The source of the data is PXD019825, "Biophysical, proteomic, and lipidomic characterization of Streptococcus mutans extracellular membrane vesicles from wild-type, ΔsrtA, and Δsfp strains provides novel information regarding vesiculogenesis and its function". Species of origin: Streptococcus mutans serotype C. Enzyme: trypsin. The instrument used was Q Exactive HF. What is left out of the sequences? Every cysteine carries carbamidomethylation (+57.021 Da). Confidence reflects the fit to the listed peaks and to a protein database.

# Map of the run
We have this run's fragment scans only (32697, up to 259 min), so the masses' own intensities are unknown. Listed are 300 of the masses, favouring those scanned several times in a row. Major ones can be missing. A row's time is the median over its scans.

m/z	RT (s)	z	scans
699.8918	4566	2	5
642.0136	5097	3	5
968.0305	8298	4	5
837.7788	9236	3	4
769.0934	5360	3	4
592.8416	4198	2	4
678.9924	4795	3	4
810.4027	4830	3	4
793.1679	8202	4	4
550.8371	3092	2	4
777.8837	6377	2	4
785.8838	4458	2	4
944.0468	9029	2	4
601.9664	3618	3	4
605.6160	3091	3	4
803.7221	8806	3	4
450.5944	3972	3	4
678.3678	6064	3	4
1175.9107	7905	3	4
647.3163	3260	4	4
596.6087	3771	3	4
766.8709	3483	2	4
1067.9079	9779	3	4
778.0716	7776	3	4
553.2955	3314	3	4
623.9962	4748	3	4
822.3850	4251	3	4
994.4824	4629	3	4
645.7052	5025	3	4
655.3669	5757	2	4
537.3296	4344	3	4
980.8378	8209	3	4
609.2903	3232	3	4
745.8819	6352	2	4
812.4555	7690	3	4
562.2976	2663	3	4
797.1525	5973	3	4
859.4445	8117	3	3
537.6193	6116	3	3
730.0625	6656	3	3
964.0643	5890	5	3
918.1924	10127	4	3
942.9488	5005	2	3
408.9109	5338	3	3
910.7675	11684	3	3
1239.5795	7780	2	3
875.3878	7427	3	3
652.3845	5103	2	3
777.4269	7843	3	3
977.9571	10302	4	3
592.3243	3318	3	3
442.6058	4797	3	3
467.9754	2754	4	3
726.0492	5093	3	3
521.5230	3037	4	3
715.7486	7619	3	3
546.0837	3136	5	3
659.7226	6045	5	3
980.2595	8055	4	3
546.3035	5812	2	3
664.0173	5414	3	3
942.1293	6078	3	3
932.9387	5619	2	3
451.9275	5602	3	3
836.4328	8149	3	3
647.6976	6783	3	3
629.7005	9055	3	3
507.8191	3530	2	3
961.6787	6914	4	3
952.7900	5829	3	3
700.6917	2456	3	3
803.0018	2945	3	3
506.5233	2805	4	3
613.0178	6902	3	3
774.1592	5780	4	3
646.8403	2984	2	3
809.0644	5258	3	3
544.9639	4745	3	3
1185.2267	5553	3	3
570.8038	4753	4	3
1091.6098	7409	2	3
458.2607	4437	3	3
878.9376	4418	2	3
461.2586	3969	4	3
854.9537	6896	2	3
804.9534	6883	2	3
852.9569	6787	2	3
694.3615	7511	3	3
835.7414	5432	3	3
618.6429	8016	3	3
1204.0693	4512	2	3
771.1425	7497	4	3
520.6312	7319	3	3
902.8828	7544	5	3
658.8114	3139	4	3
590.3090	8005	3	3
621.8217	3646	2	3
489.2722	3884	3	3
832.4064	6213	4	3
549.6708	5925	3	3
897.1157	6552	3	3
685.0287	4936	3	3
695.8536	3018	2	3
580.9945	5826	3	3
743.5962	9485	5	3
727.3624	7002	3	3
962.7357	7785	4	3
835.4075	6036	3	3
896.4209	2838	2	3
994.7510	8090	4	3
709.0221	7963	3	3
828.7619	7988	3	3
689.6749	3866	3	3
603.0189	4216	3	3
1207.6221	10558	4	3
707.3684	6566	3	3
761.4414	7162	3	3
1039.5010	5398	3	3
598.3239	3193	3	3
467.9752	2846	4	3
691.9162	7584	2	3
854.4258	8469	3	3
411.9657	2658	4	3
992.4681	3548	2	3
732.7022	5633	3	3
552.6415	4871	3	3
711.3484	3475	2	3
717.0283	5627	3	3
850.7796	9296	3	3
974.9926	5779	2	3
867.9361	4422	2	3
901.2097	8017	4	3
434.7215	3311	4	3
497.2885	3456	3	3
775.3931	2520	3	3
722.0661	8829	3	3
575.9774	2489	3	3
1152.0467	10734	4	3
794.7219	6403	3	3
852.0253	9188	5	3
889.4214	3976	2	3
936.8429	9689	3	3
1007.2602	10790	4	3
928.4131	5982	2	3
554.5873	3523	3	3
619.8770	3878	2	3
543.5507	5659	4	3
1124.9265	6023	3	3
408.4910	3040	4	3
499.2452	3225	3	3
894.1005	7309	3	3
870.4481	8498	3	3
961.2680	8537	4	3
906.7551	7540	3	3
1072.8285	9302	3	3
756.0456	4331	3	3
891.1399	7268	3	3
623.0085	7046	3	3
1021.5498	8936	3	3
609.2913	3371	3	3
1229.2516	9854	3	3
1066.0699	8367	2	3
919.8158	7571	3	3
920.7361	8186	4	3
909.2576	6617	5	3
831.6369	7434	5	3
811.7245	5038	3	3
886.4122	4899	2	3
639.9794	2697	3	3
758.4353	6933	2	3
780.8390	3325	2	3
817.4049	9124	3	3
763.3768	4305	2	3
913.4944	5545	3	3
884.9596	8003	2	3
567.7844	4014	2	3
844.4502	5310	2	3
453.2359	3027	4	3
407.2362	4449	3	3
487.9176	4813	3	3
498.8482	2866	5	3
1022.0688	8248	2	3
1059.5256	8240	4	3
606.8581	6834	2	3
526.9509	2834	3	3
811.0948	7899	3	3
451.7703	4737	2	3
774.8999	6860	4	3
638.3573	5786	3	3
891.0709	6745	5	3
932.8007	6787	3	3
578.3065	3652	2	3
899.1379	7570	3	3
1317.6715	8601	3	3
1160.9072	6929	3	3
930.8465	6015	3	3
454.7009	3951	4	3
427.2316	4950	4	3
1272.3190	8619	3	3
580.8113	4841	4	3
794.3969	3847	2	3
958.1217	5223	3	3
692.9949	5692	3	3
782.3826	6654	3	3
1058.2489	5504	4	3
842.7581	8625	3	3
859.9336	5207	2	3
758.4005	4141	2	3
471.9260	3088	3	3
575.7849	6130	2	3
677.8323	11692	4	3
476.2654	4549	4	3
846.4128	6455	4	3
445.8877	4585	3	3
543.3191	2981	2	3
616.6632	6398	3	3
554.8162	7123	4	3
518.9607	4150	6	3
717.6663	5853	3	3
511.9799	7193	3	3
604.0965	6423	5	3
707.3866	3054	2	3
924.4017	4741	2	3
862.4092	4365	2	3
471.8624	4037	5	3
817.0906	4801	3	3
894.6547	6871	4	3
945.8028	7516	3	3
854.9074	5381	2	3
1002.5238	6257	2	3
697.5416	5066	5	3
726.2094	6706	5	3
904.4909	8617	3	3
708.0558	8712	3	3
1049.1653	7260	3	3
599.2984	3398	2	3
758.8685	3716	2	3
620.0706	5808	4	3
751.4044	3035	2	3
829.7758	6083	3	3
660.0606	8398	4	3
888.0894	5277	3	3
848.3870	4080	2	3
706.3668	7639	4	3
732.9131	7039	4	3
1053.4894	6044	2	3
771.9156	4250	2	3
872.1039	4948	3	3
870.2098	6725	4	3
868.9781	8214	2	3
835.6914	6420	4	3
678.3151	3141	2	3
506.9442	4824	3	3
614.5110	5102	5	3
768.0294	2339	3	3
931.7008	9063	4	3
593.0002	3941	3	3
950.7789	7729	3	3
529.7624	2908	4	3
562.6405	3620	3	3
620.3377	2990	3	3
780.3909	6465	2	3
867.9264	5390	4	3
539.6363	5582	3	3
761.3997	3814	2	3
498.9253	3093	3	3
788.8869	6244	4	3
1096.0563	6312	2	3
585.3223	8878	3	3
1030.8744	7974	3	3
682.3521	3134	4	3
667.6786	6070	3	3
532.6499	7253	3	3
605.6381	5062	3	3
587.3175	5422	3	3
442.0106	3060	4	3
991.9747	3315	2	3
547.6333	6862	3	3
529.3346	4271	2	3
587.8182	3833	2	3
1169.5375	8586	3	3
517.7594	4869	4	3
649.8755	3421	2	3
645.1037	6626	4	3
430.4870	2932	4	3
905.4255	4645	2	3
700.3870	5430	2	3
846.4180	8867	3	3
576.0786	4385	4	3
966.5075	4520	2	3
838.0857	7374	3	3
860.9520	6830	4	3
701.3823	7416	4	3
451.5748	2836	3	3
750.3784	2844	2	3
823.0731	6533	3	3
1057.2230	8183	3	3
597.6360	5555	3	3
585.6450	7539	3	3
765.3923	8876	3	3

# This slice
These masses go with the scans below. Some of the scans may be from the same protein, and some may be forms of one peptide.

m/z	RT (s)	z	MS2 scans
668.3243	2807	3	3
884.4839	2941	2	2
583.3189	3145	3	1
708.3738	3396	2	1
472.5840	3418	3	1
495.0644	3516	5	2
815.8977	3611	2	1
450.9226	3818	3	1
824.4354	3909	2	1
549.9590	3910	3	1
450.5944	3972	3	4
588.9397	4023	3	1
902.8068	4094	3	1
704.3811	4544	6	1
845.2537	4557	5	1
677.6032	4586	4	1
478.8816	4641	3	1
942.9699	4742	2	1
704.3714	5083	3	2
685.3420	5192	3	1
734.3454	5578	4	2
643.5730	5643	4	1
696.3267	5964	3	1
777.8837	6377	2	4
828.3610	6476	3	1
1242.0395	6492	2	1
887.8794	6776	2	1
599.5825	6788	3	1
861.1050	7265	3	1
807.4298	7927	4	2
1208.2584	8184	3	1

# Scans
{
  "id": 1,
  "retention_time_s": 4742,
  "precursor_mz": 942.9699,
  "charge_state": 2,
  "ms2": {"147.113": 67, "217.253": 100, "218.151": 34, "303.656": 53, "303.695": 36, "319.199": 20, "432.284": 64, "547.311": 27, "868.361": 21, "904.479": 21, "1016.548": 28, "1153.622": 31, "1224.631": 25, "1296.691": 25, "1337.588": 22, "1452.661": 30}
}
First choice: ADSDSLAAHLDQLDLTAK as its M+1 isotope (90%)
From: D-alanine--D-alanyl carrier protein ligase (dltA, Q53526)
Peak assignments: 147.113 [y1+]; 218.151 [y2+]; 319.199 [y3+]; 432.284 [y4+]; 547.311 [y5+]; 1016.548 [y9+]; 1153.622 [y10+]; 1452.661 [b14+]

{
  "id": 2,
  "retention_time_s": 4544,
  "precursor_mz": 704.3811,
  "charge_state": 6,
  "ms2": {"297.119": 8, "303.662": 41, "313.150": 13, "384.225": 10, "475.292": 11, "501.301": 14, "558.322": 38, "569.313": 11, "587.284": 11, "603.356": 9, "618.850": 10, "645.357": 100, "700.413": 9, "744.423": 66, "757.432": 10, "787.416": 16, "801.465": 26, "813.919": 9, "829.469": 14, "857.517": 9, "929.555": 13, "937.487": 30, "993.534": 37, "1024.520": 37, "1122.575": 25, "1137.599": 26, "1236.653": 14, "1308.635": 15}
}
First choice: RLPIGYTKPDSPTFIIDESGHKLANGQQGEIIVSGPAVSK as its M+1 isotope (45%); RLPIGYTKPDSPTFIIDESGHKLAN(deam)GQQGEIIVSGPAVSK (10%); anything else (45%)
From: D-alanine--D-alanyl carrier protein ligase (dltA, Q53526), if the peptide is right
Peak assignments (top candidate): 313.150 [int. SGPA]; 475.292 [int. TFII]; 501.301 [y5+]; 558.322 [y6+]; 645.357 [y7+]; 700.413 [b6+]; 744.423 [y8+]; 787.416 [b14++]; 801.465 [b7+]; 857.517 [y9+]; 929.555 [b8+]

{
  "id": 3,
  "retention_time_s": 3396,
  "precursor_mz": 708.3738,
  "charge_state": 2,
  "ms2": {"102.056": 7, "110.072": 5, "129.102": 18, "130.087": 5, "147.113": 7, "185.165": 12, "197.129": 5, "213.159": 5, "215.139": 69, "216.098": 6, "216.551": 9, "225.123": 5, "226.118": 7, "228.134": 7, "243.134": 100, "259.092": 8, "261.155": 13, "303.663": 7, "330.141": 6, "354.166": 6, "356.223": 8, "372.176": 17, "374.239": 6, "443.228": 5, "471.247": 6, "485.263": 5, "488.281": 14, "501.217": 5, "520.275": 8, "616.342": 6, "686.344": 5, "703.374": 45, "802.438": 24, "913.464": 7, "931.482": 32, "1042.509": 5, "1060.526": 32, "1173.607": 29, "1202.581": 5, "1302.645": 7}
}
First choice: IELEEVSQNLNK (99%)
From: D-alanine--D-alanyl carrier protein ligase (dltA, Q53526)
Peak assignments: 102.056 [imm(E)]; 129.102 [y1-H2O+]; 130.087 [y1-NH3+]; 147.113 [y1+]; 215.139 [a2+]; 216.098 [int. SQ]; 225.123 [b2-H2O+]; 228.134 [int. NL]; 243.134 [b2+]; 259.092 [int. EE]; 261.155 [y2+]; 330.141 [int. SQN]; 354.166 [int. ELE-H2O]; 356.223 [b3+]; 372.176 [int. ELE]; 374.239 [y3+]; 443.228 [int. SQNL]; 471.247 [int. LEEV]; 485.263 [b4+]; 488.281 [y4+]; 501.217 [int. ELEE]; 616.342 [y5+]; 686.344 [y6-NH3+]; 703.374 [y6+]; 802.438 [y7+]; 913.464 [y8-H2O+]; 931.482 [y8+]; 1042.509 [b9+]; 1060.526 [y9+]; 1173.607 [y10+]; 1302.645 [y11+]

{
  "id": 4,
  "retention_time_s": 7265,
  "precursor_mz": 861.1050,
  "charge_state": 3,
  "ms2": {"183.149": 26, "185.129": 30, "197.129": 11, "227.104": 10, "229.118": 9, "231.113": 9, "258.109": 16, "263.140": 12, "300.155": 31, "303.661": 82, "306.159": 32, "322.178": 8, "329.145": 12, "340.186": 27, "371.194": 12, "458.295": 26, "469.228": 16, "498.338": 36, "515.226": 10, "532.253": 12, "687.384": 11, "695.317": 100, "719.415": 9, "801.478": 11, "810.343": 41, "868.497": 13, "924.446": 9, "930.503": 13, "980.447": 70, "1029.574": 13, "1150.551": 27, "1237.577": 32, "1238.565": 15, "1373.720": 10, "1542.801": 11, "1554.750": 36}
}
First choice: AIDAAGLDTAKGFLSGLGIDYPEMR (90%)
From: a variant or close relative of Penicillin-binding protein PBP1A (pbp1a, A0AAX1K0V0)
Peak assignments: 185.129 [b2+]; 227.104 [int. PE]; 229.118 [int. ID]; 258.109 [int. DAA]; 300.155 [b3+]; 306.159 [y2+]; 371.194 [b4+]; 515.226 [y4-NH3+]; 532.253 [y4+]; 695.317 [y5+]; 810.343 [y6+]; 980.447 [y8+]; 1150.551 [y10+]; 1237.577 [y11+]; 1554.750 [y14+]

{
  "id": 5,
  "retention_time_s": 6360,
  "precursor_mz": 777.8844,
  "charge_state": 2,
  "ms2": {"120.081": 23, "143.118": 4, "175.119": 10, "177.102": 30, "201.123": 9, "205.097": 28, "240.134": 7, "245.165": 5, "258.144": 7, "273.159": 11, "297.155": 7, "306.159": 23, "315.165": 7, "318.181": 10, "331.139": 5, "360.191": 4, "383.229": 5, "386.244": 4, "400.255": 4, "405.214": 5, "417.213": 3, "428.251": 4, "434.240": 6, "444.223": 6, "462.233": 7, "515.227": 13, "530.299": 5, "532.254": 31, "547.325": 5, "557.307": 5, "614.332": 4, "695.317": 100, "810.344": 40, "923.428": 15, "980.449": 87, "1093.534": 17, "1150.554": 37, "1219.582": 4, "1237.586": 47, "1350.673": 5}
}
Relative to scan 4, the neutral mass is about 1026.54 Da lighter. Recurring here: that scan's y2+, y4+, y5+, y6+, y8+, y10+ and y11+.
First choice: GFLSGLGIDYPEMR (99%)
From: a variant or close relative of Penicillin-binding protein PBP1A (pbp1a, A0AAX1K0V0)
Peak assignments: 120.081 [imm(F)]; 175.119 [y1+]; 177.102 [a2+]; 201.123 [int. LS]; 205.097 [b2+]; 240.134 [int. LSG-H2O]; 258.144 [int. LSG]; 306.159 [y2+]; 315.165 [int. SGLG]; 318.181 [b3+]; 405.214 [b4+]; 434.240 [a5+]; 444.223 [b5-H2O+]; 462.233 [b5+]; 515.227 [y4-NH3+]; 532.254 [y4+]; 557.307 [b6-H2O+]; 614.332 [b7-H2O+]; 695.317 [y5+]; 810.344 [y6+]; 923.428 [y7+]; 980.449 [y8+]; 1093.534 [y9+]; 1150.554 [y10+]; 1219.582 [y11-H2O+]; 1237.586 [y11+]; 1350.673 [y12+]

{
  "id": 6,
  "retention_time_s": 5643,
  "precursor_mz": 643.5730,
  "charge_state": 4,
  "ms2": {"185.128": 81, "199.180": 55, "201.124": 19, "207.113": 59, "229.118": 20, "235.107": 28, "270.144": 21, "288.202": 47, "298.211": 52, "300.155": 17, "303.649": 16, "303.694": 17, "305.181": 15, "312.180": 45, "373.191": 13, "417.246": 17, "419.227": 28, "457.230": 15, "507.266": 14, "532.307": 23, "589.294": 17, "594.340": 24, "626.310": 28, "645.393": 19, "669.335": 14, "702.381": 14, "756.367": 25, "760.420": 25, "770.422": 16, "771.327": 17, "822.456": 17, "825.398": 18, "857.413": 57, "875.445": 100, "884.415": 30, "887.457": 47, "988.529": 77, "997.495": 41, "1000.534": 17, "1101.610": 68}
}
First choice: ESISSDNIPM(ox)KLVNAVTSIEDHR (60%); anything else (40%)
From: Penicillin-binding protein PBP1A (pbp1a, A0AAX1K0V0), if the peptide is right
Peak assignments: 312.180 [y2+]; 669.335 [y5+]; 756.367 [y6+]; 857.413 [y7+]
Apparently also in the isolation window: AILIDDILNTGK/2 at m/z 643.37, with 185.128 [b2+]; 298.211 [b3+]; 305.181 [y3+]; 419.227 [y4+]; 532.307 [y5+]; 645.393 [y6+]; 760.420 [y7+]; 875.445 [y8+]; 988.529 [y9+]; 1101.610 [y10+]

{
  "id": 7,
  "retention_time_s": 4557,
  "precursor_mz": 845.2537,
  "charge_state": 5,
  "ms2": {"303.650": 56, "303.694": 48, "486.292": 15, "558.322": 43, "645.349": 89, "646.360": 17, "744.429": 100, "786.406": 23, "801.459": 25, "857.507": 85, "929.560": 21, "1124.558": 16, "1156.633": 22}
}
First choice: RLPIGYTKPDSPTFIIDESGHKLANGQQGEIIVSGPAVSK as its M+2 isotope (40%); RLPIGYTKPDSPTFIIDESGHKLAN(deam)GQQGEIIVSGPAVSK as its M+1 isotope (15%); anything else (45%)
From: D-alanine--D-alanyl carrier protein ligase (dltA, Q53526), if the peptide is right
Peak assignments (top candidate): 558.322 [y6+]; 645.349 [y7+]; 744.429 [y8+]; 801.459 [b7+]; 857.507 [y9+]; 929.560 [b8+]

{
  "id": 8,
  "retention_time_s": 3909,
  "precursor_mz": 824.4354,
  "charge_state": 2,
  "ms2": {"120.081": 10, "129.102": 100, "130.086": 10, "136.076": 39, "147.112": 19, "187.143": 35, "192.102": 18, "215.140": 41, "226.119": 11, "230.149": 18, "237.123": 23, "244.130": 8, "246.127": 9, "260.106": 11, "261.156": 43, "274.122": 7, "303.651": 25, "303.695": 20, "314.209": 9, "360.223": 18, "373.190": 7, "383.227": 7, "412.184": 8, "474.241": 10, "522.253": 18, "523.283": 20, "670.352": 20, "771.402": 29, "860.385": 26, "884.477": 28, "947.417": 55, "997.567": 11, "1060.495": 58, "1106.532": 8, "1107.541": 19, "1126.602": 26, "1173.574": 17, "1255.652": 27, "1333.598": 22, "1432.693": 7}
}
First choice: YTKEEILTFYVNK (99%)
From: Penicillin-binding protein PBP1A (pbp1a, A0AAX1K0V0)
Peak assignments: 120.081 [imm(F)]; 129.102 [y1-H2O+]; 130.086 [y1-NH3+]; 136.076 [imm(Y)]; 147.112 [y1+]; 237.123 [a2+]; 244.130 [y2-NH3+]; 261.156 [y2+]; 360.223 [y3+]; 412.184 [int. TFY]; 522.253 [b4+]; 523.283 [y4+]; 670.352 [y5+]; 771.402 [y6+]; 884.477 [y7+]; 997.567 [y8+]; 1126.602 [y9+]; 1255.652 [y10+]

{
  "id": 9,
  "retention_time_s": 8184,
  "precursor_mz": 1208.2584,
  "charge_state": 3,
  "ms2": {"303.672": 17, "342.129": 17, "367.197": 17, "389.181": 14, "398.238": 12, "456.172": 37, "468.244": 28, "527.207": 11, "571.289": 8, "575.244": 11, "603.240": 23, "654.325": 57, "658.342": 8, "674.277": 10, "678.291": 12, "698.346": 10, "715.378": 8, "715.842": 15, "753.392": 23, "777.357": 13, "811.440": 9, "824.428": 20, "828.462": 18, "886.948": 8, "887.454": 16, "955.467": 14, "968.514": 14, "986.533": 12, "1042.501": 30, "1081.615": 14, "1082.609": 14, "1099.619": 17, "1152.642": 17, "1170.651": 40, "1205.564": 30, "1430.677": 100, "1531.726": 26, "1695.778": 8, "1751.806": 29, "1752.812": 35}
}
First choice: LGINPYGLGTIAPDENFVGYTPQYSMAVWTGYK (99%)
From: Penicillin-binding protein PBP1A (pbp1a, A0AAX1K0V0)
Peak assignments: 342.129 [int. PDE]; 367.197 [y3+]; 389.181 [int. PQY]; 398.238 [b4+]; 456.172 [int. PDEN]; 468.244 [y4+]; 603.240 [int. PDENF]; 654.325 [y5+]; 678.291 [int. PQYSMA]; 698.346 [b7-NH3+]; 715.378 [b7+]; 715.842 [y12++]; 753.392 [y6+]; 811.440 [b8-NH3+]; 824.428 [y7+]; 828.462 [b8+]; 955.467 [y8+]; 968.514 [b10-H2O+]; 986.533 [b10+]; 1042.501 [y9+]; 1099.619 [b11+]; 1152.642 [b12-H2O+]; 1170.651 [b12+]; 1205.564 [y10+]; 1430.677 [y12+]; 1531.726 [y13+]; 1751.806 [y15+]; 1752.812 [y15+ M+1]

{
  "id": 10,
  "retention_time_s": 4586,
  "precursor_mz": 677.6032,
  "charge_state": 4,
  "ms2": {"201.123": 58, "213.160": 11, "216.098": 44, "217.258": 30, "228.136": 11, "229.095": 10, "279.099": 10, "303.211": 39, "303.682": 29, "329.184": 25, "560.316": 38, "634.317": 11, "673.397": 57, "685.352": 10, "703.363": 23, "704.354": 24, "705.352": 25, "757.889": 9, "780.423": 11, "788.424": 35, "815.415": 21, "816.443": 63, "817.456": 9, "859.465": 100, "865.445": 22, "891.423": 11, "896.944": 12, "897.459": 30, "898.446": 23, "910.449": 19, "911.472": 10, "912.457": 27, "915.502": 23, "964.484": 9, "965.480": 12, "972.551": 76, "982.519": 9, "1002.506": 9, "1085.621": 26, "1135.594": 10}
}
First choice: LKATN(deam)SSLVYDSNNNLIADLGAEKR (90%)
From: Penicillin-binding protein PBP1A (pbp1a, A0AAX1K0V0)
Peak assignments: 201.123 [int. SL]; 213.160 [int. LV]; 228.136 [int. NL]; 229.095 [int. NN]; 279.099 [int. YD]; 303.211 [y2+]; 329.184 [int. AEK]; 560.316 [y5+]; 673.397 [y6+]; 685.352 [b7-H2O+]; 703.363 [b7+]; 757.889 [y14++]; 788.424 [y7+]; 815.415 [y15++]; 816.443 [b8+]; 859.465 [y8+]; 865.445 [y24+++]; 896.944 [y16++]; 915.502 [b9+]; 972.551 [y9+]; 1085.621 [y10+]

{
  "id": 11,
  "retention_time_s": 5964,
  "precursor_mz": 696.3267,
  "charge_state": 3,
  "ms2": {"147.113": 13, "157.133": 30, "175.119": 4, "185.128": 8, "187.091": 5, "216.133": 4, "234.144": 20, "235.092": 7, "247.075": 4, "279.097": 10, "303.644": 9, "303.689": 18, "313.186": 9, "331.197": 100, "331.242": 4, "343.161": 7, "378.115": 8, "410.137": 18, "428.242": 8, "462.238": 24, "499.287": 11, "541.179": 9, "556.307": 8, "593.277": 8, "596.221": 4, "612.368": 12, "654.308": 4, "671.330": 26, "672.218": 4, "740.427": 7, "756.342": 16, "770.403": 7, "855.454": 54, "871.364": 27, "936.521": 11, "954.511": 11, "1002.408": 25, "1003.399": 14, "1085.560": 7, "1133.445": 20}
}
First choice: AIKADLQDVMMDYMMPSK (99%)
From: D-alanine--D-alanyl carrier protein ligase (dltA, Q53526)
Peak assignments: 147.113 [y1+]; 157.133 [a2+]; 185.128 [b2+]; 216.133 [y2-H2O+]; 234.144 [y2+]; 247.075 [int. MD]; 279.097 [int. DY]; 313.186 [y3-H2O+]; 331.197 [y3+]; 343.161 [int. QDV]; 378.115 [int. MMD]; 410.137 [int. MDY]; 462.238 [y4+]; 499.287 [b5+]; 541.179 [int. MMDY]; 593.277 [y5+]; 612.368 [b6+]; 740.427 [b7+]; 756.342 [y6+]; 855.454 [b8+]; 871.364 [y7+]; 936.521 [b9-H2O+]; 1002.408 [y8+]; 1085.560 [b10+]; 1133.445 [y9+]

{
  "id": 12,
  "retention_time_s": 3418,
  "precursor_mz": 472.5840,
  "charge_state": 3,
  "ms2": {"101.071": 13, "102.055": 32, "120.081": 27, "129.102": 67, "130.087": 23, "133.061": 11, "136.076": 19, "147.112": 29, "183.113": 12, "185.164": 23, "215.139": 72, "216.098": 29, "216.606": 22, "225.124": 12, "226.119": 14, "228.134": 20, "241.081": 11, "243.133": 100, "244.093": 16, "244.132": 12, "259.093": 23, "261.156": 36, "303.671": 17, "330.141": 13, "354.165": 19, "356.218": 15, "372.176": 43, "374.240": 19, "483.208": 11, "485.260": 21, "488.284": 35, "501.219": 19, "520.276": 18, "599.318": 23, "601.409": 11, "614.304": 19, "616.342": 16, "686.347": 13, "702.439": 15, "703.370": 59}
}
The same neutral mass as scan 3, in a different charge state and at about the same time. Recurring here: that scan's b3+, b4+, y1+, y2+, y3+, y4+, y5+ and y6+.
First choice: IELEEVSQNLNK (99%)
From: D-alanine--D-alanyl carrier protein ligase (dltA, Q53526)
Peak assignments: 101.071 [imm(Q)]; 102.055 [imm(E)]; 129.102 [y1-H2O+]; 130.087 [y1-NH3+]; 147.112 [y1+]; 215.139 [a2+]; 216.098 [int. SQ]; 225.124 [b2-H2O+]; 228.134 [int. NL]; 241.081 [int. EE-H2O]; 243.133 [b2+]; 244.132 [y2-NH3+]; 259.093 [int. EE]; 261.156 [y2+]; 330.141 [int. SQN]; 354.165 [int. ELE-H2O]; 356.218 [b3+]; 372.176 [int. ELE]; 374.240 [y3+]; 485.260 [b4+]; 488.284 [y4+]; 501.219 [int. ELEE]; 599.318 [y5-NH3+]; 614.304 [b5+]; 616.342 [y5+]; 686.347 [y6-NH3+]; 703.370 [y6+]

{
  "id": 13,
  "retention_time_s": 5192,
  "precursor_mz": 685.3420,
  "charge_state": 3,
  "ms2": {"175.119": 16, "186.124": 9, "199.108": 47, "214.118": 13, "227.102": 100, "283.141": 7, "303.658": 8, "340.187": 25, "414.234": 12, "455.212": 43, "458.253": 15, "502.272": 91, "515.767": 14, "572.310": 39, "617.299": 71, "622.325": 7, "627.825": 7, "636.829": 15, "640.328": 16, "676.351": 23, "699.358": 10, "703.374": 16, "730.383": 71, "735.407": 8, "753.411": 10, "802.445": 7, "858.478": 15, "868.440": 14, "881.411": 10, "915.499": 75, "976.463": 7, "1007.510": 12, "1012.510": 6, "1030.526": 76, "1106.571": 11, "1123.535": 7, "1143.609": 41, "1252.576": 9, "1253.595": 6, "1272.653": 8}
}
First choice: FN(deam)GYRIELEEVSQNLNK (40%); anything else (60%)
From: D-alanine--D-alanyl carrier protein ligase (dltA, Q53526), if the peptide is right
Peak assignments: 699.358 [y12-H2O++]; 703.374 [y6+]; 802.445 [y7+]; 881.411 [b7+]; 1123.535 [b9+]; 1252.576 [b10+]

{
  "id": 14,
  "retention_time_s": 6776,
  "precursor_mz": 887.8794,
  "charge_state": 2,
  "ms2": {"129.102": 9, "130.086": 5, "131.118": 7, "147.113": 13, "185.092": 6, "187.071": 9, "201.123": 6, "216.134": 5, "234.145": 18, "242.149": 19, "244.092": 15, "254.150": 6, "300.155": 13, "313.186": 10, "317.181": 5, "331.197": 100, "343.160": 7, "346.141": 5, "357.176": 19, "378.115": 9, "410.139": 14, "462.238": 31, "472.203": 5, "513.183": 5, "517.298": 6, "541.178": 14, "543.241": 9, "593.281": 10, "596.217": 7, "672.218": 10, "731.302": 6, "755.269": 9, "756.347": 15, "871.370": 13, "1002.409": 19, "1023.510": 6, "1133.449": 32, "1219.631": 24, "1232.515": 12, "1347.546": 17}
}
Compared with scan 11, the neutral mass is about 312.21 Da lighter. Recurring here: that scan's y2+, y3+, y4+, y5+, y6+, y7+, y8+ and y9+. Shifted by that mass: that scan's b5+ to 187.071 (b2+ here), b6+ to 300.155 (b3+ here), b8+ to 543.241 (b5+ here).
First choice: ADLQDVMMDYMMPSK (99%)
From: D-alanine--D-alanyl carrier protein ligase (dltA, Q53526)
Peak assignments: 129.102 [y1-H2O+]; 130.086 [y1-NH3+]; 147.113 [y1+]; 185.092 [int. PS]; 187.071 [b2+]; 216.134 [y2-H2O+]; 234.145 [y2+]; 242.149 [int. LQ]; 244.092 [int. QD]; 300.155 [b3+]; 313.186 [y3-H2O+]; 331.197 [y3+]; 343.160 [int. QDV]; 346.141 [int. DVM]; 357.176 [int. DLQ]; 378.115 [int. MMD]; 410.139 [int. MDY]; 462.238 [y4+]; 472.203 [int. DLQD]; 541.178 [int. MMDY]; 543.241 [b5+]; 593.281 [y5+]; 756.347 [y6+]; 871.370 [y7+]; 1002.409 [y8+]; 1133.449 [y9+]; 1232.515 [y10+]; 1347.546 [y11+]

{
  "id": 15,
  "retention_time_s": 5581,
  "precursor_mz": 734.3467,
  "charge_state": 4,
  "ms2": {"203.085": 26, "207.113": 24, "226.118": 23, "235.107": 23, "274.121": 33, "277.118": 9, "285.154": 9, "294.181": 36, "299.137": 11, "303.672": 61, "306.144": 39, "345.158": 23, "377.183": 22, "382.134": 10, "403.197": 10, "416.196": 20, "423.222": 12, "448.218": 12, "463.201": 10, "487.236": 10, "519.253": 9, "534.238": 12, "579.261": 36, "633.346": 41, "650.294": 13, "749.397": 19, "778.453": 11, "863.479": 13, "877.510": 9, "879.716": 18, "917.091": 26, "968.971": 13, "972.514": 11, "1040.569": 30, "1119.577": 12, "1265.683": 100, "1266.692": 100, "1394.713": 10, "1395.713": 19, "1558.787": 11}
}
First choice: MAAAYAAFSN(deam)GGTYYEPQYVNKIEFK (45%); anything else (55%)
From: Penicillin-binding protein PBP1A (pbp1a, A0AAX1K0V0), if the peptide is right
Peak assignments: 203.085 [b2+]; 207.113 [int. AY-CO]; 226.118 [int. PQ]; 235.107 [int. AY]; 274.121 [b3+]; 277.118 [int. EF]; 294.181 [y2+]; 306.144 [int. AAY]; 345.158 [b4+]; 377.183 [int. YVN]; 423.222 [y3+]; 579.261 [b6+]; 633.346 [y10++]; 650.294 [b7+]; 877.510 [y7+]; 1040.569 [y8+]; 1265.683 [y10+]; 1266.692 [y10+ M+1]

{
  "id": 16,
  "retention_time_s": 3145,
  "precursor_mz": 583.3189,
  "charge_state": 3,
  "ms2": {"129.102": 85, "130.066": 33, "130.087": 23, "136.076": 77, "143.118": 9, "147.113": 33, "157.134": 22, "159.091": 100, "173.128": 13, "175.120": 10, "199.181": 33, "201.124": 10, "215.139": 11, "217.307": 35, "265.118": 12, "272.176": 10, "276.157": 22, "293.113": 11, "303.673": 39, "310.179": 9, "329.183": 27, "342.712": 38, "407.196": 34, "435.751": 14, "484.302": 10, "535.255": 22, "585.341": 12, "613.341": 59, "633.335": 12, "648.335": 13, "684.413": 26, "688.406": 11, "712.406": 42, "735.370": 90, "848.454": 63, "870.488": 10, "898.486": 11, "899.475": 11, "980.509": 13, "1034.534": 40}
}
First choice: RKAQEVWLSLQMEK as its M+2 isotope (99%)
From: Penicillin-binding protein PBP1A (pbp1a, A0AAX1K0V0)
Peak assignments: 129.102 [y1-H2O+]; 130.066 [y2-NH3++]; 130.087 [y1-NH3+]; 147.113 [y1+]; 159.091 [imm(W)]; 173.128 [int. LS-CO]; 201.124 [int. LS]; 276.157 [y2+]; 329.183 [int. SLQ]; 407.196 [y3+]; 484.302 [b4+]; 535.255 [y4+]; 613.341 [b5+]; 648.335 [y5+]; 684.413 [a6+]; 712.406 [b6+]; 735.370 [y6+]; 848.454 [y7+]; 898.486 [b7+]; 1034.534 [y8+]

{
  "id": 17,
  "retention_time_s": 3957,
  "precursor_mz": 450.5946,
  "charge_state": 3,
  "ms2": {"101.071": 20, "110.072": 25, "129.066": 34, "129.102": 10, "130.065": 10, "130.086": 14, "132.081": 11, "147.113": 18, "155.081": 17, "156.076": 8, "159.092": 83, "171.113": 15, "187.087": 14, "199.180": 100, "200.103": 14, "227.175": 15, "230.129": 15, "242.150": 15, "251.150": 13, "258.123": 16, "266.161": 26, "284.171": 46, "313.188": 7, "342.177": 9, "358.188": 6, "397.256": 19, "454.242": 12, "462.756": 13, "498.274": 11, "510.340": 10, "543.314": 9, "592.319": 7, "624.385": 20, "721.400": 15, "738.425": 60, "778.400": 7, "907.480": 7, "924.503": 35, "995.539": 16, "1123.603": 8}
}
First choice: IIGAAWNNLLHK (99%)
From: Penicillin-binding protein PBP1A (pbp1a, A0AAX1K0V0)
Peak assignments: 101.071 [int. GA-CO]; 110.072 [imm(H)]; 129.066 [int. GA]; 129.102 [y1-H2O+]; 130.086 [y1-NH3+]; 147.113 [y1+]; 159.092 [imm(W)]; 171.113 [int. IG]; 199.180 [a2+]; 200.103 [int. GAA]; 227.175 [b2+]; 230.129 [int. AW-CO]; 242.150 [int. IGA]; 251.150 [int. LH]; 258.123 [int. AW]; 266.161 [y2-H2O+]; 284.171 [y2+]; 313.188 [int. IGAA]; 342.177 [int. NNL]; 397.256 [y3+]; 454.242 [y7-NH3++]; 462.756 [y7++]; 498.274 [y8++]; 510.340 [y4+]; 624.385 [y5+]; 721.400 [y6-NH3+]; 738.425 [y6+]; 907.480 [y7-NH3+]; 924.503 [y7+]; 995.539 [y8+]; 1123.603 [y10+]

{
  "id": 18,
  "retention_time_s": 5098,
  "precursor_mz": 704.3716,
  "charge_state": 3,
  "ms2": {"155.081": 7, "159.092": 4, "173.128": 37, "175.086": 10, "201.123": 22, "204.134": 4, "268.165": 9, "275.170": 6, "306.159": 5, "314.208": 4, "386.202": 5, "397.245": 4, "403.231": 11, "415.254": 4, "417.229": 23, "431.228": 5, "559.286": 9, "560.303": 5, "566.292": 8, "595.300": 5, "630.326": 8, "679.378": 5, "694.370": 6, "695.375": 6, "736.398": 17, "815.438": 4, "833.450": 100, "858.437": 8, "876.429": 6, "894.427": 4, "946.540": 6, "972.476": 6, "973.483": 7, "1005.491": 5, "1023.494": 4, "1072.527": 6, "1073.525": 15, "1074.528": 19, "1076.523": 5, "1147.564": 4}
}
First choice: TVLTYGTGTEAAIPGLYQAGK (99%)
From: Penicillin-binding protein PBP1A (pbp1a, A0AAX1K0V0)
Peak assignments: 155.081 [int. PG]; 173.128 [a2+]; 201.123 [b2+]; 204.134 [y2+]; 268.165 [int. IPG]; 275.170 [y3+]; 314.208 [b3+]; 386.202 [y4-NH3+]; 397.245 [b4-H2O+]; 403.231 [y4+]; 415.254 [b4+]; 417.229 [y8++]; 431.228 [int. PGLY]; 559.286 [int. PGLYQ]; 560.303 [b5-H2O+]; 566.292 [y5+]; 630.326 [int. PGLYQA]; 679.378 [y6+]; 736.398 [b7+]; 833.450 [y8+]; 946.540 [y9+]; 1005.491 [b10-H2O+]; 1023.494 [b10+]; 1076.523 [b11-H2O+]; 1147.564 [b12-H2O+]

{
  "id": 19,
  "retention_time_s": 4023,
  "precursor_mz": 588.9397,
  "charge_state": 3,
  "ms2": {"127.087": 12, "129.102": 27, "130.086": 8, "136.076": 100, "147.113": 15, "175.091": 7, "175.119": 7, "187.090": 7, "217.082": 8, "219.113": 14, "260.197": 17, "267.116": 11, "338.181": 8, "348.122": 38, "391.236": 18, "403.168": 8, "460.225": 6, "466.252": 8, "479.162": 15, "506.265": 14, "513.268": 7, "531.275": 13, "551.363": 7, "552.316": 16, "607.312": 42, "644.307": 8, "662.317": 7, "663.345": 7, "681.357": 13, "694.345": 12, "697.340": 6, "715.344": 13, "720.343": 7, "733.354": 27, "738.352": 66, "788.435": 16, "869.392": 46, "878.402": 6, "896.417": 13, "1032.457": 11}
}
First choice: AMKETTAYMMTDMLK (99%)
From: Penicillin-binding protein PBP1A (pbp1a, A0AAX1K0V0)
Peak assignments: 129.102 [y1-H2O+]; 130.086 [y1-NH3+]; 136.076 [imm(Y)]; 147.113 [y1+]; 175.091 [a2+]; 217.082 [int. TD]; 260.197 [y2+]; 348.122 [int. MTD]; 391.236 [y3+]; 460.225 [b4+]; 479.162 [int. MMTD]; 506.265 [y4+]; 607.312 [y5+]; 644.307 [b6-H2O+]; 662.317 [b6+]; 715.344 [b7-H2O+]; 720.343 [y6-H2O+]; 733.354 [b7+]; 738.352 [y6+]; 869.392 [y7+]; 878.402 [b8-H2O+]; 896.417 [b8+]; 1032.457 [y8+]

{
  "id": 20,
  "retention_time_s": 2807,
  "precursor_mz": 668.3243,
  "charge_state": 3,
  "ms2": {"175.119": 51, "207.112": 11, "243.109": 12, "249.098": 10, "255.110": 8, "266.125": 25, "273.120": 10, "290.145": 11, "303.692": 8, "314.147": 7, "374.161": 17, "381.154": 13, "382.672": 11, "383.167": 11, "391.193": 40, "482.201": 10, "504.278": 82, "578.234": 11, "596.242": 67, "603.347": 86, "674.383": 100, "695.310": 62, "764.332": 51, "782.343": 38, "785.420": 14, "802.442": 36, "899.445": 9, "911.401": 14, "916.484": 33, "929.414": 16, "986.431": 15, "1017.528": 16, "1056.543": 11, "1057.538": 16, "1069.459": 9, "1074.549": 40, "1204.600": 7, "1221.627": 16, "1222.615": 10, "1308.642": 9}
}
First choice: HQDTNVSFGTNQAVLTDR (99%)
From: Penicillin-binding protein PBP1A (pbp1a, A0AAX1K0V0)
Peak assignments: 175.119 [y1+]; 243.109 [int. NQ]; 249.098 [b2-NH3+]; 266.125 [b2+]; 273.120 [y2-NH3+]; 290.145 [y2+]; 314.147 [int. NQA]; 381.154 [b3+]; 382.672 [b7-H2O++]; 383.167 [b7-NH3++]; 391.193 [y3+]; 482.201 [b4+]; 504.278 [y4+]; 578.234 [b5-H2O+]; 596.242 [b5+]; 603.347 [y5+]; 674.383 [y6+]; 695.310 [b6+]; 764.332 [b7-H2O+]; 782.343 [b7+]; 785.420 [y7-NH3+]; 802.442 [y7+]; 911.401 [b8-H2O+]; 916.484 [y8+]; 929.414 [b8+]; 986.431 [b9+]; 1017.528 [y9+]; 1056.543 [y10-H2O+]; 1057.538 [y10-NH3+]; 1069.459 [b10-H2O+]; 1074.549 [y10+]; 1204.600 [y11-NH3+]; 1221.627 [y11+]; 1308.642 [y12+]

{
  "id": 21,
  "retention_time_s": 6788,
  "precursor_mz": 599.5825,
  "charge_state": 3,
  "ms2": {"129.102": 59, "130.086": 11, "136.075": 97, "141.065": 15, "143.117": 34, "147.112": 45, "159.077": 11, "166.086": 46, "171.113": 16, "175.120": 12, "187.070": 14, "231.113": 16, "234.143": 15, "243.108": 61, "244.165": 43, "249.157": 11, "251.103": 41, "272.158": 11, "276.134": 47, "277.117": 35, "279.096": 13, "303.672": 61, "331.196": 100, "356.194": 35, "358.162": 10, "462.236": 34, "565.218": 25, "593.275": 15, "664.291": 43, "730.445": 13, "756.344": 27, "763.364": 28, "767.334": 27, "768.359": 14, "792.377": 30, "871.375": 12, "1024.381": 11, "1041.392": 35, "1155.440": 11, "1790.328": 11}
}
Against scan 14, the neutral mass is about 21.98 Da heavier. Recurring here: scan 14's b2+, y1+, y2+, y3+, y4+, y5+ and y6+. Shifted by that mass: that scan's b5+ to 565.218.
First choice: ADLQDVMMDYMMPSK with a sodium ion in place of a proton (+21.982 Da) (unlocalised) (90%)
From: D-alanine--D-alanyl carrier protein ligase (dltA, Q53526)
Peak assignments: 129.102 [y1-H2O+]; 130.086 [y1-NH3+]; 136.075 [imm(Y)]; 147.112 [y1+]; 159.077 [a2+]; 187.070 [b2+]; 231.113 [int. VM]; 234.143 [y2+]; 251.103 [int. DY-CO]; 272.158 [a3+]; 279.096 [int. DY]; 331.196 [y3+]; 462.236 [y4+]; 565.218 [b5+]; 593.275 [y5+]; 664.291 [b6+]; 756.344 [y6+]; 1041.392 [b9+]

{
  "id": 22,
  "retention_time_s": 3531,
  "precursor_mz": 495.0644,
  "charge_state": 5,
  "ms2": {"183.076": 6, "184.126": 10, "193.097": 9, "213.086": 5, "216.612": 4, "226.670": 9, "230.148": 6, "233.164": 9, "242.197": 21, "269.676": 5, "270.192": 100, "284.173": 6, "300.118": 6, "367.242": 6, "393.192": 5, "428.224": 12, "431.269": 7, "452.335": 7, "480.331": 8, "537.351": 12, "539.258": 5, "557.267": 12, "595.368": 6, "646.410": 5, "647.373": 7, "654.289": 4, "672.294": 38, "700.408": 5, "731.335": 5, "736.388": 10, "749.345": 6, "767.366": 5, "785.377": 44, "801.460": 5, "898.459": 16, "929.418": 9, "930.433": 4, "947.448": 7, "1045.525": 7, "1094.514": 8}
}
First choice: RLPIGYTKPDSPTFIIDESGHK (99%)
From: D-alanine--D-alanyl carrier protein ligase (dltA, Q53526)
Peak assignments: 184.126 [b3++]; 213.086 [int. PD]; 230.148 [int. TK]; 242.197 [a2+]; 270.192 [b2+]; 284.173 [y2+]; 300.118 [int. PDS]; 367.242 [b3+]; 393.192 [y7++]; 428.224 [y4+]; 452.335 [a4+]; 480.331 [b4+]; 537.351 [b5+]; 539.258 [y5-H2O+]; 557.267 [y5+]; 654.289 [y6-H2O+]; 672.294 [y6+]; 700.408 [b6+]; 767.366 [y7-H2O+]; 785.377 [y7+]; 801.460 [b7+]; 898.459 [y8+]; 1045.525 [y9+]

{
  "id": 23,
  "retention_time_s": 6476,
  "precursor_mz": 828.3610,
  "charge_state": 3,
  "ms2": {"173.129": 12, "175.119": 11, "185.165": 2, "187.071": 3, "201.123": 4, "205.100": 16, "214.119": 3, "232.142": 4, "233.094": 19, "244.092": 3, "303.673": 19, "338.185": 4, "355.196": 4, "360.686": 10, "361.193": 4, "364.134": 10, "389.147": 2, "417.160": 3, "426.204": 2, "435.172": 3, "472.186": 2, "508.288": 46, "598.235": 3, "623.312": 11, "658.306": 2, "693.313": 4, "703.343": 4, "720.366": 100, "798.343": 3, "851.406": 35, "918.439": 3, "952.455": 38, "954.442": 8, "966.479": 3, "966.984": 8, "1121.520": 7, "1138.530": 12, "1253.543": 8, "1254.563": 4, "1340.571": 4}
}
First choice: TMMAYLSSSGNSDWTMPDGLYR (99%)
From: Penicillin-binding protein PBP1A (pbp1a, A0AAX1K0V0)
Peak assignments: 173.129 [int. LS-CO]; 175.119 [y1+]; 201.123 [int. LS]; 205.100 [a2+]; 233.094 [b2+]; 338.185 [y2+]; 360.686 [y6++]; 364.134 [b3+]; 389.147 [int. SDW]; 417.160 [b4-H2O+]; 426.204 [y7++]; 435.172 [b4+]; 508.288 [y4+]; 598.235 [b5+]; 623.312 [y5+]; 693.313 [b6-H2O+]; 703.343 [y6-NH3+]; 720.366 [y6+]; 798.343 [b7+]; 851.406 [y7+]; 952.455 [y8+]; 1121.520 [y9-NH3+]; 1138.530 [y9+]; 1253.543 [y10+]; 1340.571 [y11+]

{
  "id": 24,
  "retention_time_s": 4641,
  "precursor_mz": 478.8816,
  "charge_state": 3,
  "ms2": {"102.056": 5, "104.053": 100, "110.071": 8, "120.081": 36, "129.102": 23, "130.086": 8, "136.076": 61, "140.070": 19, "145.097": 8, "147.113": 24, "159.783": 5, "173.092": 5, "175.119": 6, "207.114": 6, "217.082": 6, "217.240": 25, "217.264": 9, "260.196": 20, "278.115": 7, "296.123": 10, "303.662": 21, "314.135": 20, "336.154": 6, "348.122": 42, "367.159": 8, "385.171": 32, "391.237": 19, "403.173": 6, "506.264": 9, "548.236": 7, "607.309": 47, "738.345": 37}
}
Compared with scan 19, the neutral mass is about 330.17 Da lighter. The peaks in common include that scan's y1+, y2+, y3+, y4+, y5+ and y6+.
First choice: ETTAYMMTDMLK (99%)
From: Penicillin-binding protein PBP1A (pbp1a, A0AAX1K0V0)
Peak assignments: 102.056 [a1+]; 104.053 [imm(M)]; 129.102 [y1-H2O+]; 130.086 [y1-NH3+]; 136.076 [imm(Y)]; 145.097 [int. TA-CO]; 147.113 [y1+]; 173.092 [int. TA]; 217.082 [int. TD]; 260.196 [y2+]; 314.135 [b3-H2O+]; 336.154 [int. TAY]; 348.122 [int. MTD]; 385.171 [b4-H2O+]; 391.237 [y3+]; 506.264 [y4+]; 548.236 [b5-H2O+]; 607.309 [y5+]; 738.345 [y6+]

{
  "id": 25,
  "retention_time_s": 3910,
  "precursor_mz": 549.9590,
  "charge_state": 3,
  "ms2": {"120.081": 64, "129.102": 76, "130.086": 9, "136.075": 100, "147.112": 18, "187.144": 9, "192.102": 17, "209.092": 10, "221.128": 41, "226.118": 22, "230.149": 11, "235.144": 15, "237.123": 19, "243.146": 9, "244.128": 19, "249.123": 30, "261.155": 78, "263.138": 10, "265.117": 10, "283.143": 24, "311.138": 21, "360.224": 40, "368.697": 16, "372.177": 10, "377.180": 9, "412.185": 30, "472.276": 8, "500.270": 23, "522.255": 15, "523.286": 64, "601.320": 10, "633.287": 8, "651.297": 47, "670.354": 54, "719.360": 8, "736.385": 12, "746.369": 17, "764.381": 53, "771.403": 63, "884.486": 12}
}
The same neutral mass as scan 8, at another charge and at about the same time. The peaks in common include that scan's b4+, y1+, y2+, y3+, y4+, y5+, y6+ and y7+.
First choice: YTKEEILTFYVNK (99%)
From: Penicillin-binding protein PBP1A (pbp1a, A0AAX1K0V0)
Peak assignments: 120.081 [imm(F)]; 129.102 [y1-H2O+]; 130.086 [y1-NH3+]; 136.075 [imm(Y)]; 147.112 [y1+]; 221.128 [int. TF-CO]; 230.149 [int. TK]; 235.144 [int. YV-CO]; 237.123 [a2+]; 243.146 [y2-H2O+]; 244.128 [y2-NH3+]; 249.123 [int. TF]; 261.155 [y2+]; 263.138 [int. YV]; 265.117 [b2+]; 283.143 [int. FY-CO]; 311.138 [int. FY]; 360.224 [y3+]; 372.177 [int. EEI]; 377.180 [int. YVN]; 412.185 [int. TFY]; 500.270 [int. KEEI]; 522.255 [b4+]; 523.286 [y4+]; 633.287 [b5-H2O+]; 651.297 [b5+]; 670.354 [y5+]; 736.385 [a6+]; 746.369 [b6-H2O+]; 764.381 [b6+]; 771.403 [y6+]; 884.486 [y7+]

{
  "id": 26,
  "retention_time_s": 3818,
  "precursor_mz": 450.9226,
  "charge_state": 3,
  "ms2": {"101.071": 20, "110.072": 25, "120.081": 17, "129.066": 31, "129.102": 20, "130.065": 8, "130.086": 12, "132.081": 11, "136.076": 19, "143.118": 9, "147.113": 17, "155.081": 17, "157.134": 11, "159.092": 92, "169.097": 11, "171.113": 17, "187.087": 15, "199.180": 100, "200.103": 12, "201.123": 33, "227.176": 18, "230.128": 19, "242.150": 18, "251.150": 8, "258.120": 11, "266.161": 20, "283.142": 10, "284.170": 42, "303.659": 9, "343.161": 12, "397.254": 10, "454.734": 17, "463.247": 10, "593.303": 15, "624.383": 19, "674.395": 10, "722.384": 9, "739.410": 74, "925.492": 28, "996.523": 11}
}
Against scan 17, this peptide measures about 0.98 Da heavier. The peaks in common include scan 17's b2+, y1+, y2+, y3+ and y5+. Moved by the same mass, divided by the ion's charge: that scan's y6+ to 739.410, y7+ to 925.492, y7++ to 463.247, y8+ to 996.523.
First choice: IIGAAWN(deam)NLLHK (95%)
From: Penicillin-binding protein PBP1A (pbp1a, A0AAX1K0V0)
Peak assignments: 101.071 [int. GA-CO]; 110.072 [imm(H)]; 129.066 [int. GA]; 129.102 [y1-H2O+]; 130.086 [y1-NH3+]; 143.118 [int. IG-CO]; 147.113 [y1+]; 159.092 [imm(W)]; 171.113 [int. IG]; 199.180 [a2+]; 200.103 [int. GAA]; 227.176 [b2+]; 242.150 [int. IGA]; 251.150 [int. LH]; 266.161 [y2-H2O+]; 284.170 [y2+]; 343.161 [int. N(deam)NL]; 397.254 [y3+]; 454.734 [y7-NH3++]; 463.247 [y7++]; 624.383 [y5+]; 722.384 [y6-NH3+]; 739.410 [y6+]; 925.492 [y7+]; 996.523 [y8+]

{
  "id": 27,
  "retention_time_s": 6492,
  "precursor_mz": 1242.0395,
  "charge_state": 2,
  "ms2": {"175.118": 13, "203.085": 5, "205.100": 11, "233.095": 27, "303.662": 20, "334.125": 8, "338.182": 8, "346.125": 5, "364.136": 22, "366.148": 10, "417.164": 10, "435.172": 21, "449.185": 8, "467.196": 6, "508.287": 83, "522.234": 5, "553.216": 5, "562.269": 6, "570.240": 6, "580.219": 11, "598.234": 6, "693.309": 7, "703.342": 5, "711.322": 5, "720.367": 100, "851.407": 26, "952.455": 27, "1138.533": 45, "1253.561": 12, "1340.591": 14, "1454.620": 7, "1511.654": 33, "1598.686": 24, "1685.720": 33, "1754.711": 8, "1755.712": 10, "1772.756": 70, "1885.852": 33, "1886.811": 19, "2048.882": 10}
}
Same neutral mass as scan 23, in a different charge state and at about the same time. Shared peaks include that scan's y2+, y4+, y6+, y7+, y8+, y9+, y10+ and y11+.
First choice: TMMAYLSSSGNSDWTMPDGLYR (99%)
From: Penicillin-binding protein PBP1A (pbp1a, A0AAX1K0V0)
Peak assignments: 175.118 [y1+]; 203.085 [int. MA]; 205.100 [a2+]; 233.095 [b2+]; 334.125 [int. MMA]; 338.182 [y2+]; 346.125 [b3-H2O+]; 364.136 [b3+]; 366.148 [int. MAY]; 417.164 [b4-H2O+]; 435.172 [b4+]; 508.287 [y4+]; 570.240 [a5+]; 598.234 [b5+]; 693.309 [b6-H2O+]; 703.342 [y6-NH3+]; 711.322 [b6+]; 720.367 [y6+]; 851.407 [y7+]; 952.455 [y8+]; 1138.533 [y9+]; 1253.561 [y10+]; 1340.591 [y11+]; 1511.654 [y13+]; 1598.686 [y14+]; 1685.720 [y15+]; 1755.712 [y16-NH3+]; 1772.756 [y16+]; 1885.852 [y17+]; 2048.882 [y18+]

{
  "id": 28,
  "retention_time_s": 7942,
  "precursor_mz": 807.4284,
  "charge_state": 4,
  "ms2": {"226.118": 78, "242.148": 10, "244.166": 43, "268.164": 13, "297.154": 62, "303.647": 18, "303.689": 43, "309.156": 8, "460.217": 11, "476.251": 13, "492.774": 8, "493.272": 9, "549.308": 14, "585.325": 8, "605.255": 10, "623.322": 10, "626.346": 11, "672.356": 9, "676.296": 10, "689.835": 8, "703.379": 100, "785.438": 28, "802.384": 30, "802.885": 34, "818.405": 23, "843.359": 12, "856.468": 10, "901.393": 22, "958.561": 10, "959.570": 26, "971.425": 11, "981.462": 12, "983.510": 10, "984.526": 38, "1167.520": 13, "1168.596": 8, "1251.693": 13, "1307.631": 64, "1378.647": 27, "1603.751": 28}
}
First choice: DLKDLSIAQLATLAGIPQAPTQYDPYAQPK (90%)
From: Penicillin-binding protein PBP1A (pbp1a, A0AAX1K0V0)
Peak assignments: 226.118 [int. PQ]; 242.148 [int. QL]; 244.166 [y2+]; 268.164 [int. GIP]; 297.154 [int. PQA]; 460.217 [int. PYAQ]; 492.774 [b9++]; 493.272 [b9++ M+1]; 549.308 [b10++]; 585.325 [b5+]; 605.255 [int. PTQYD]; 626.346 [b12-H2O++]; 672.356 [b6+]; 689.835 [y12++]; 703.379 [y6+]; 785.438 [b7+]; 802.384 [y14++]; 802.885 [y14++ M+1]; 818.405 [y7+]; 856.468 [b8+]; 981.462 [y8+]; 984.526 [b9+]; 1251.693 [b12-H2O+]; 1307.631 [y11+]; 1378.647 [y12+]; 1603.751 [y14+]

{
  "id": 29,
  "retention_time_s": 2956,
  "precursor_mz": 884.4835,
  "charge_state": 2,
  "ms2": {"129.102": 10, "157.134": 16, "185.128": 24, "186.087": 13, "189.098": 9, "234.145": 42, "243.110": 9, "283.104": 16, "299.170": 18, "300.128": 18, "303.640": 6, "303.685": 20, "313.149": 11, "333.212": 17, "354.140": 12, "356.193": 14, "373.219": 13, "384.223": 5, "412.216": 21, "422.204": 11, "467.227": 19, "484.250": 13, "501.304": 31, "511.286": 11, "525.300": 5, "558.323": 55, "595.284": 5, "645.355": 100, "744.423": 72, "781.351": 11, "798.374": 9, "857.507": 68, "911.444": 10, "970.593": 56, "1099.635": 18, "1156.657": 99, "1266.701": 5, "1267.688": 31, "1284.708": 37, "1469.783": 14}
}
First choice: LANGQQGEIIVSGPAVSK (99%)
From: D-alanine--D-alanyl carrier protein ligase (dltA, Q53526)
Peak assignments: 129.102 [y1-H2O+]; 157.134 [a2+]; 185.128 [b2+]; 186.087 [int. AN]; 234.145 [y2+]; 243.110 [int. ANG]; 299.170 [b3+]; 300.128 [int. NGQ]; 313.149 [int. SGPA]; 333.212 [y3+]; 356.193 [b4+]; 467.227 [b5-NH3+]; 484.250 [b5+]; 501.304 [y5+]; 558.323 [y6+]; 595.284 [b6-NH3+]; 645.355 [y7+]; 744.423 [y8+]; 781.351 [b8-NH3+]; 798.374 [b8+]; 857.507 [y9+]; 970.593 [y10+]; 1099.635 [y11+]; 1156.657 [y12+]; 1266.701 [y13-H2O+]; 1284.708 [y13+]; 1469.783 [y15+]

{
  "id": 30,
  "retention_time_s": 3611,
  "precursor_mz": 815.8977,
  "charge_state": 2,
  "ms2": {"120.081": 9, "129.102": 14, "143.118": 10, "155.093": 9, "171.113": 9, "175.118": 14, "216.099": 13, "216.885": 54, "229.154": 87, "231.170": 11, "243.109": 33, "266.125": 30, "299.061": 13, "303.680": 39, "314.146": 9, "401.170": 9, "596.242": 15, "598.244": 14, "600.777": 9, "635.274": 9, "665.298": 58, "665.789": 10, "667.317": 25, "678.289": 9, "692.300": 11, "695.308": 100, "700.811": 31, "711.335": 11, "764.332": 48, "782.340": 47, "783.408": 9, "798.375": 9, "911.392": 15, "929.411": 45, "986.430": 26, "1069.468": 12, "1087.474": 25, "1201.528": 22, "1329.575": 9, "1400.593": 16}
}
Against scan 20, this peptide measures about 372.17 Da lighter. Recurring here: scan 20's b2+, b5+, b6+, b7+, b8+ and b9+. Shifted by that mass: that scan's y5+ to 231.170 (y2+ here).
First choice: HQDTNVSFGTNQAVL (99%)
From: Penicillin-binding protein PBP1A (pbp1a, A0AAX1K0V0)
Peak assignments: 120.081 [imm(F)]; 143.118 [int. AV-CO]; 171.113 [int. AV]; 216.099 [int. TN]; 231.170 [y2+]; 243.109 [int. NQ]; 266.125 [b2+]; 314.146 [int. NQA]; 596.242 [b5+]; 665.298 [b12++]; 667.317 [a6+]; 678.289 [b6-NH3+]; 692.300 [b13-NH3++]; 695.308 [b6+]; 700.811 [b13++]; 764.332 [b7-H2O+]; 782.340 [b7+]; 911.392 [b8-H2O+]; 929.411 [b8+]; 986.430 [b9+]; 1069.468 [b10-H2O+]; 1087.474 [b10+]; 1201.528 [b11+]; 1329.575 [b12+]; 1400.593 [b13+]

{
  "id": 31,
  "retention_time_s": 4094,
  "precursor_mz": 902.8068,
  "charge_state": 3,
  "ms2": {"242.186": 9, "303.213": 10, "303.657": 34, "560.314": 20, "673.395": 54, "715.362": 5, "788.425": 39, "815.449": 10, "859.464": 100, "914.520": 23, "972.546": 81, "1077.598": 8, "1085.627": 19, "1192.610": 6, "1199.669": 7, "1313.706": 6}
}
Against scan 10, the neutral mass is about 0.99 Da lighter. Shared peaks include that scan's y2+, y5+, y6+, y7+, y8+, y9+ and y10+. Shifted by that mass: that scan's b8+ to 815.449, b9+ to 914.520.
First choice: LKATNSSLVYDSNNNLIADLGAEKR (99%)
From: Penicillin-binding protein PBP1A (pbp1a, A0AAX1K0V0)
Peak assignments: 242.186 [b2+]; 303.213 [y2+]; 560.314 [y5+]; 673.395 [y6+]; 788.425 [y7+]; 815.449 [b8+]; 859.464 [y8+]; 914.520 [b9+]; 972.546 [y9+]; 1077.598 [b10+]; 1085.627 [y10+]; 1192.610 [b11+]; 1199.669 [y11+]; 1313.706 [y12+]

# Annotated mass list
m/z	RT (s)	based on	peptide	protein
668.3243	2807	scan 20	HQDTNVSFGTNQAVLTDR	pbp1a
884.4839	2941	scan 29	LANGQQGEIIVSGPAVSK	dltA
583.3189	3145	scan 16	RKAQEVWLSLQMEK as its M+2 isotope	pbp1a
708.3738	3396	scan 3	IELEEVSQNLNK	dltA
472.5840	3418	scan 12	IELEEVSQNLNK	dltA
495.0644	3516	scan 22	RLPIGYTKPDSPTFIIDESGHK	dltA
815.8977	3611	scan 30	HQDTNVSFGTNQAVL	pbp1a
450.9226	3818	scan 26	IIGAAWN(deam)NLLHK	pbp1a
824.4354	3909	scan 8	YTKEEILTFYVNK	pbp1a
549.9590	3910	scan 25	YTKEEILTFYVNK	pbp1a
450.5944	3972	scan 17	IIGAAWNNLLHK	pbp1a
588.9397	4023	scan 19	AMKETTAYMMTDMLK	pbp1a
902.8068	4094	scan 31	LKATNSSLVYDSNNNLIADLGAEKR	pbp1a
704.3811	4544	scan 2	RLPIGYTKPDSPTFIIDESGHKLANGQQGEIIVSGPAVSK as its M+1 isotope (only a guess)	dltA, if the peptide is right
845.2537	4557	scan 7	RLPIGYTKPDSPTFIIDESGHKLANGQQGEIIVSGPAVSK as its M+2 isotope (only a guess)	dltA, if the peptide is right
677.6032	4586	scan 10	LKATN(deam)SSLVYDSNNNLIADLGAEKR	pbp1a
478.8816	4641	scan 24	ETTAYMMTDMLK	pbp1a
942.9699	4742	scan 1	ADSDSLAAHLDQLDLTAK as its M+1 isotope	dltA
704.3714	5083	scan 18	TVLTYGTGTEAAIPGLYQAGK	pbp1a
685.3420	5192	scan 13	FN(deam)GYRIELEEVSQNLNK (only a guess)	dltA, if the peptide is right
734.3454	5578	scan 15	MAAAYAAFSN(deam)GGTYYEPQYVNKIEFK (only a guess)	pbp1a, if the peptide is right
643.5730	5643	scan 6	ESISSDNIPM(ox)KLVNAVTSIEDHR (uncertain)	pbp1a, if the peptide is right
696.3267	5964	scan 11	AIKADLQDVMMDYMMPSK	dltA
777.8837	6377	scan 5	GFLSGLGIDYPEMR	a variant or close relative of pbp1a
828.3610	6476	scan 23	TMMAYLSSSGNSDWTMPDGLYR	pbp1a
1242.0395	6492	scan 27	TMMAYLSSSGNSDWTMPDGLYR	pbp1a
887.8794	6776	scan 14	ADLQDVMMDYMMPSK	dltA
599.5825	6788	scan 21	ADLQDVMMDYMMPSK and a sodium ion in place of a proton (+21.982 Da), position not fixed by the fragments	dltA
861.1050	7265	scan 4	AIDAAGLDTAKGFLSGLGIDYPEMR	a variant or close relative of pbp1a
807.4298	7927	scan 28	DLKDLSIAQLATLAGIPQAPTQYDPYAQPK	pbp1a
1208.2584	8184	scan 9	LGINPYGLGTIAPDENFVGYTPQYSMAVWTGYK	pbp1a

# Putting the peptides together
- Scans 1, 3, 11, 12, 14, 21, 22 and 29: 6 peptides of D-alanine--D-alanyl carrier protein ligase (dltA, Q53526). These scans cover residues 40-57, 324-363, 416-427 and 472-489 of its 516 residues. Scans 2, 7 and 13 may belong here too.
- Scans 4, 5, 8, 9, 10, 16, 17, 18, 19, 20, 23, 24, 25, 26, 27, 28, 30 and 31: 14 peptides of Penicillin-binding protein PBP1A (pbp1a, A0AAX1K0V0) or of its close relatives. Scans 6 and 15 may belong here too.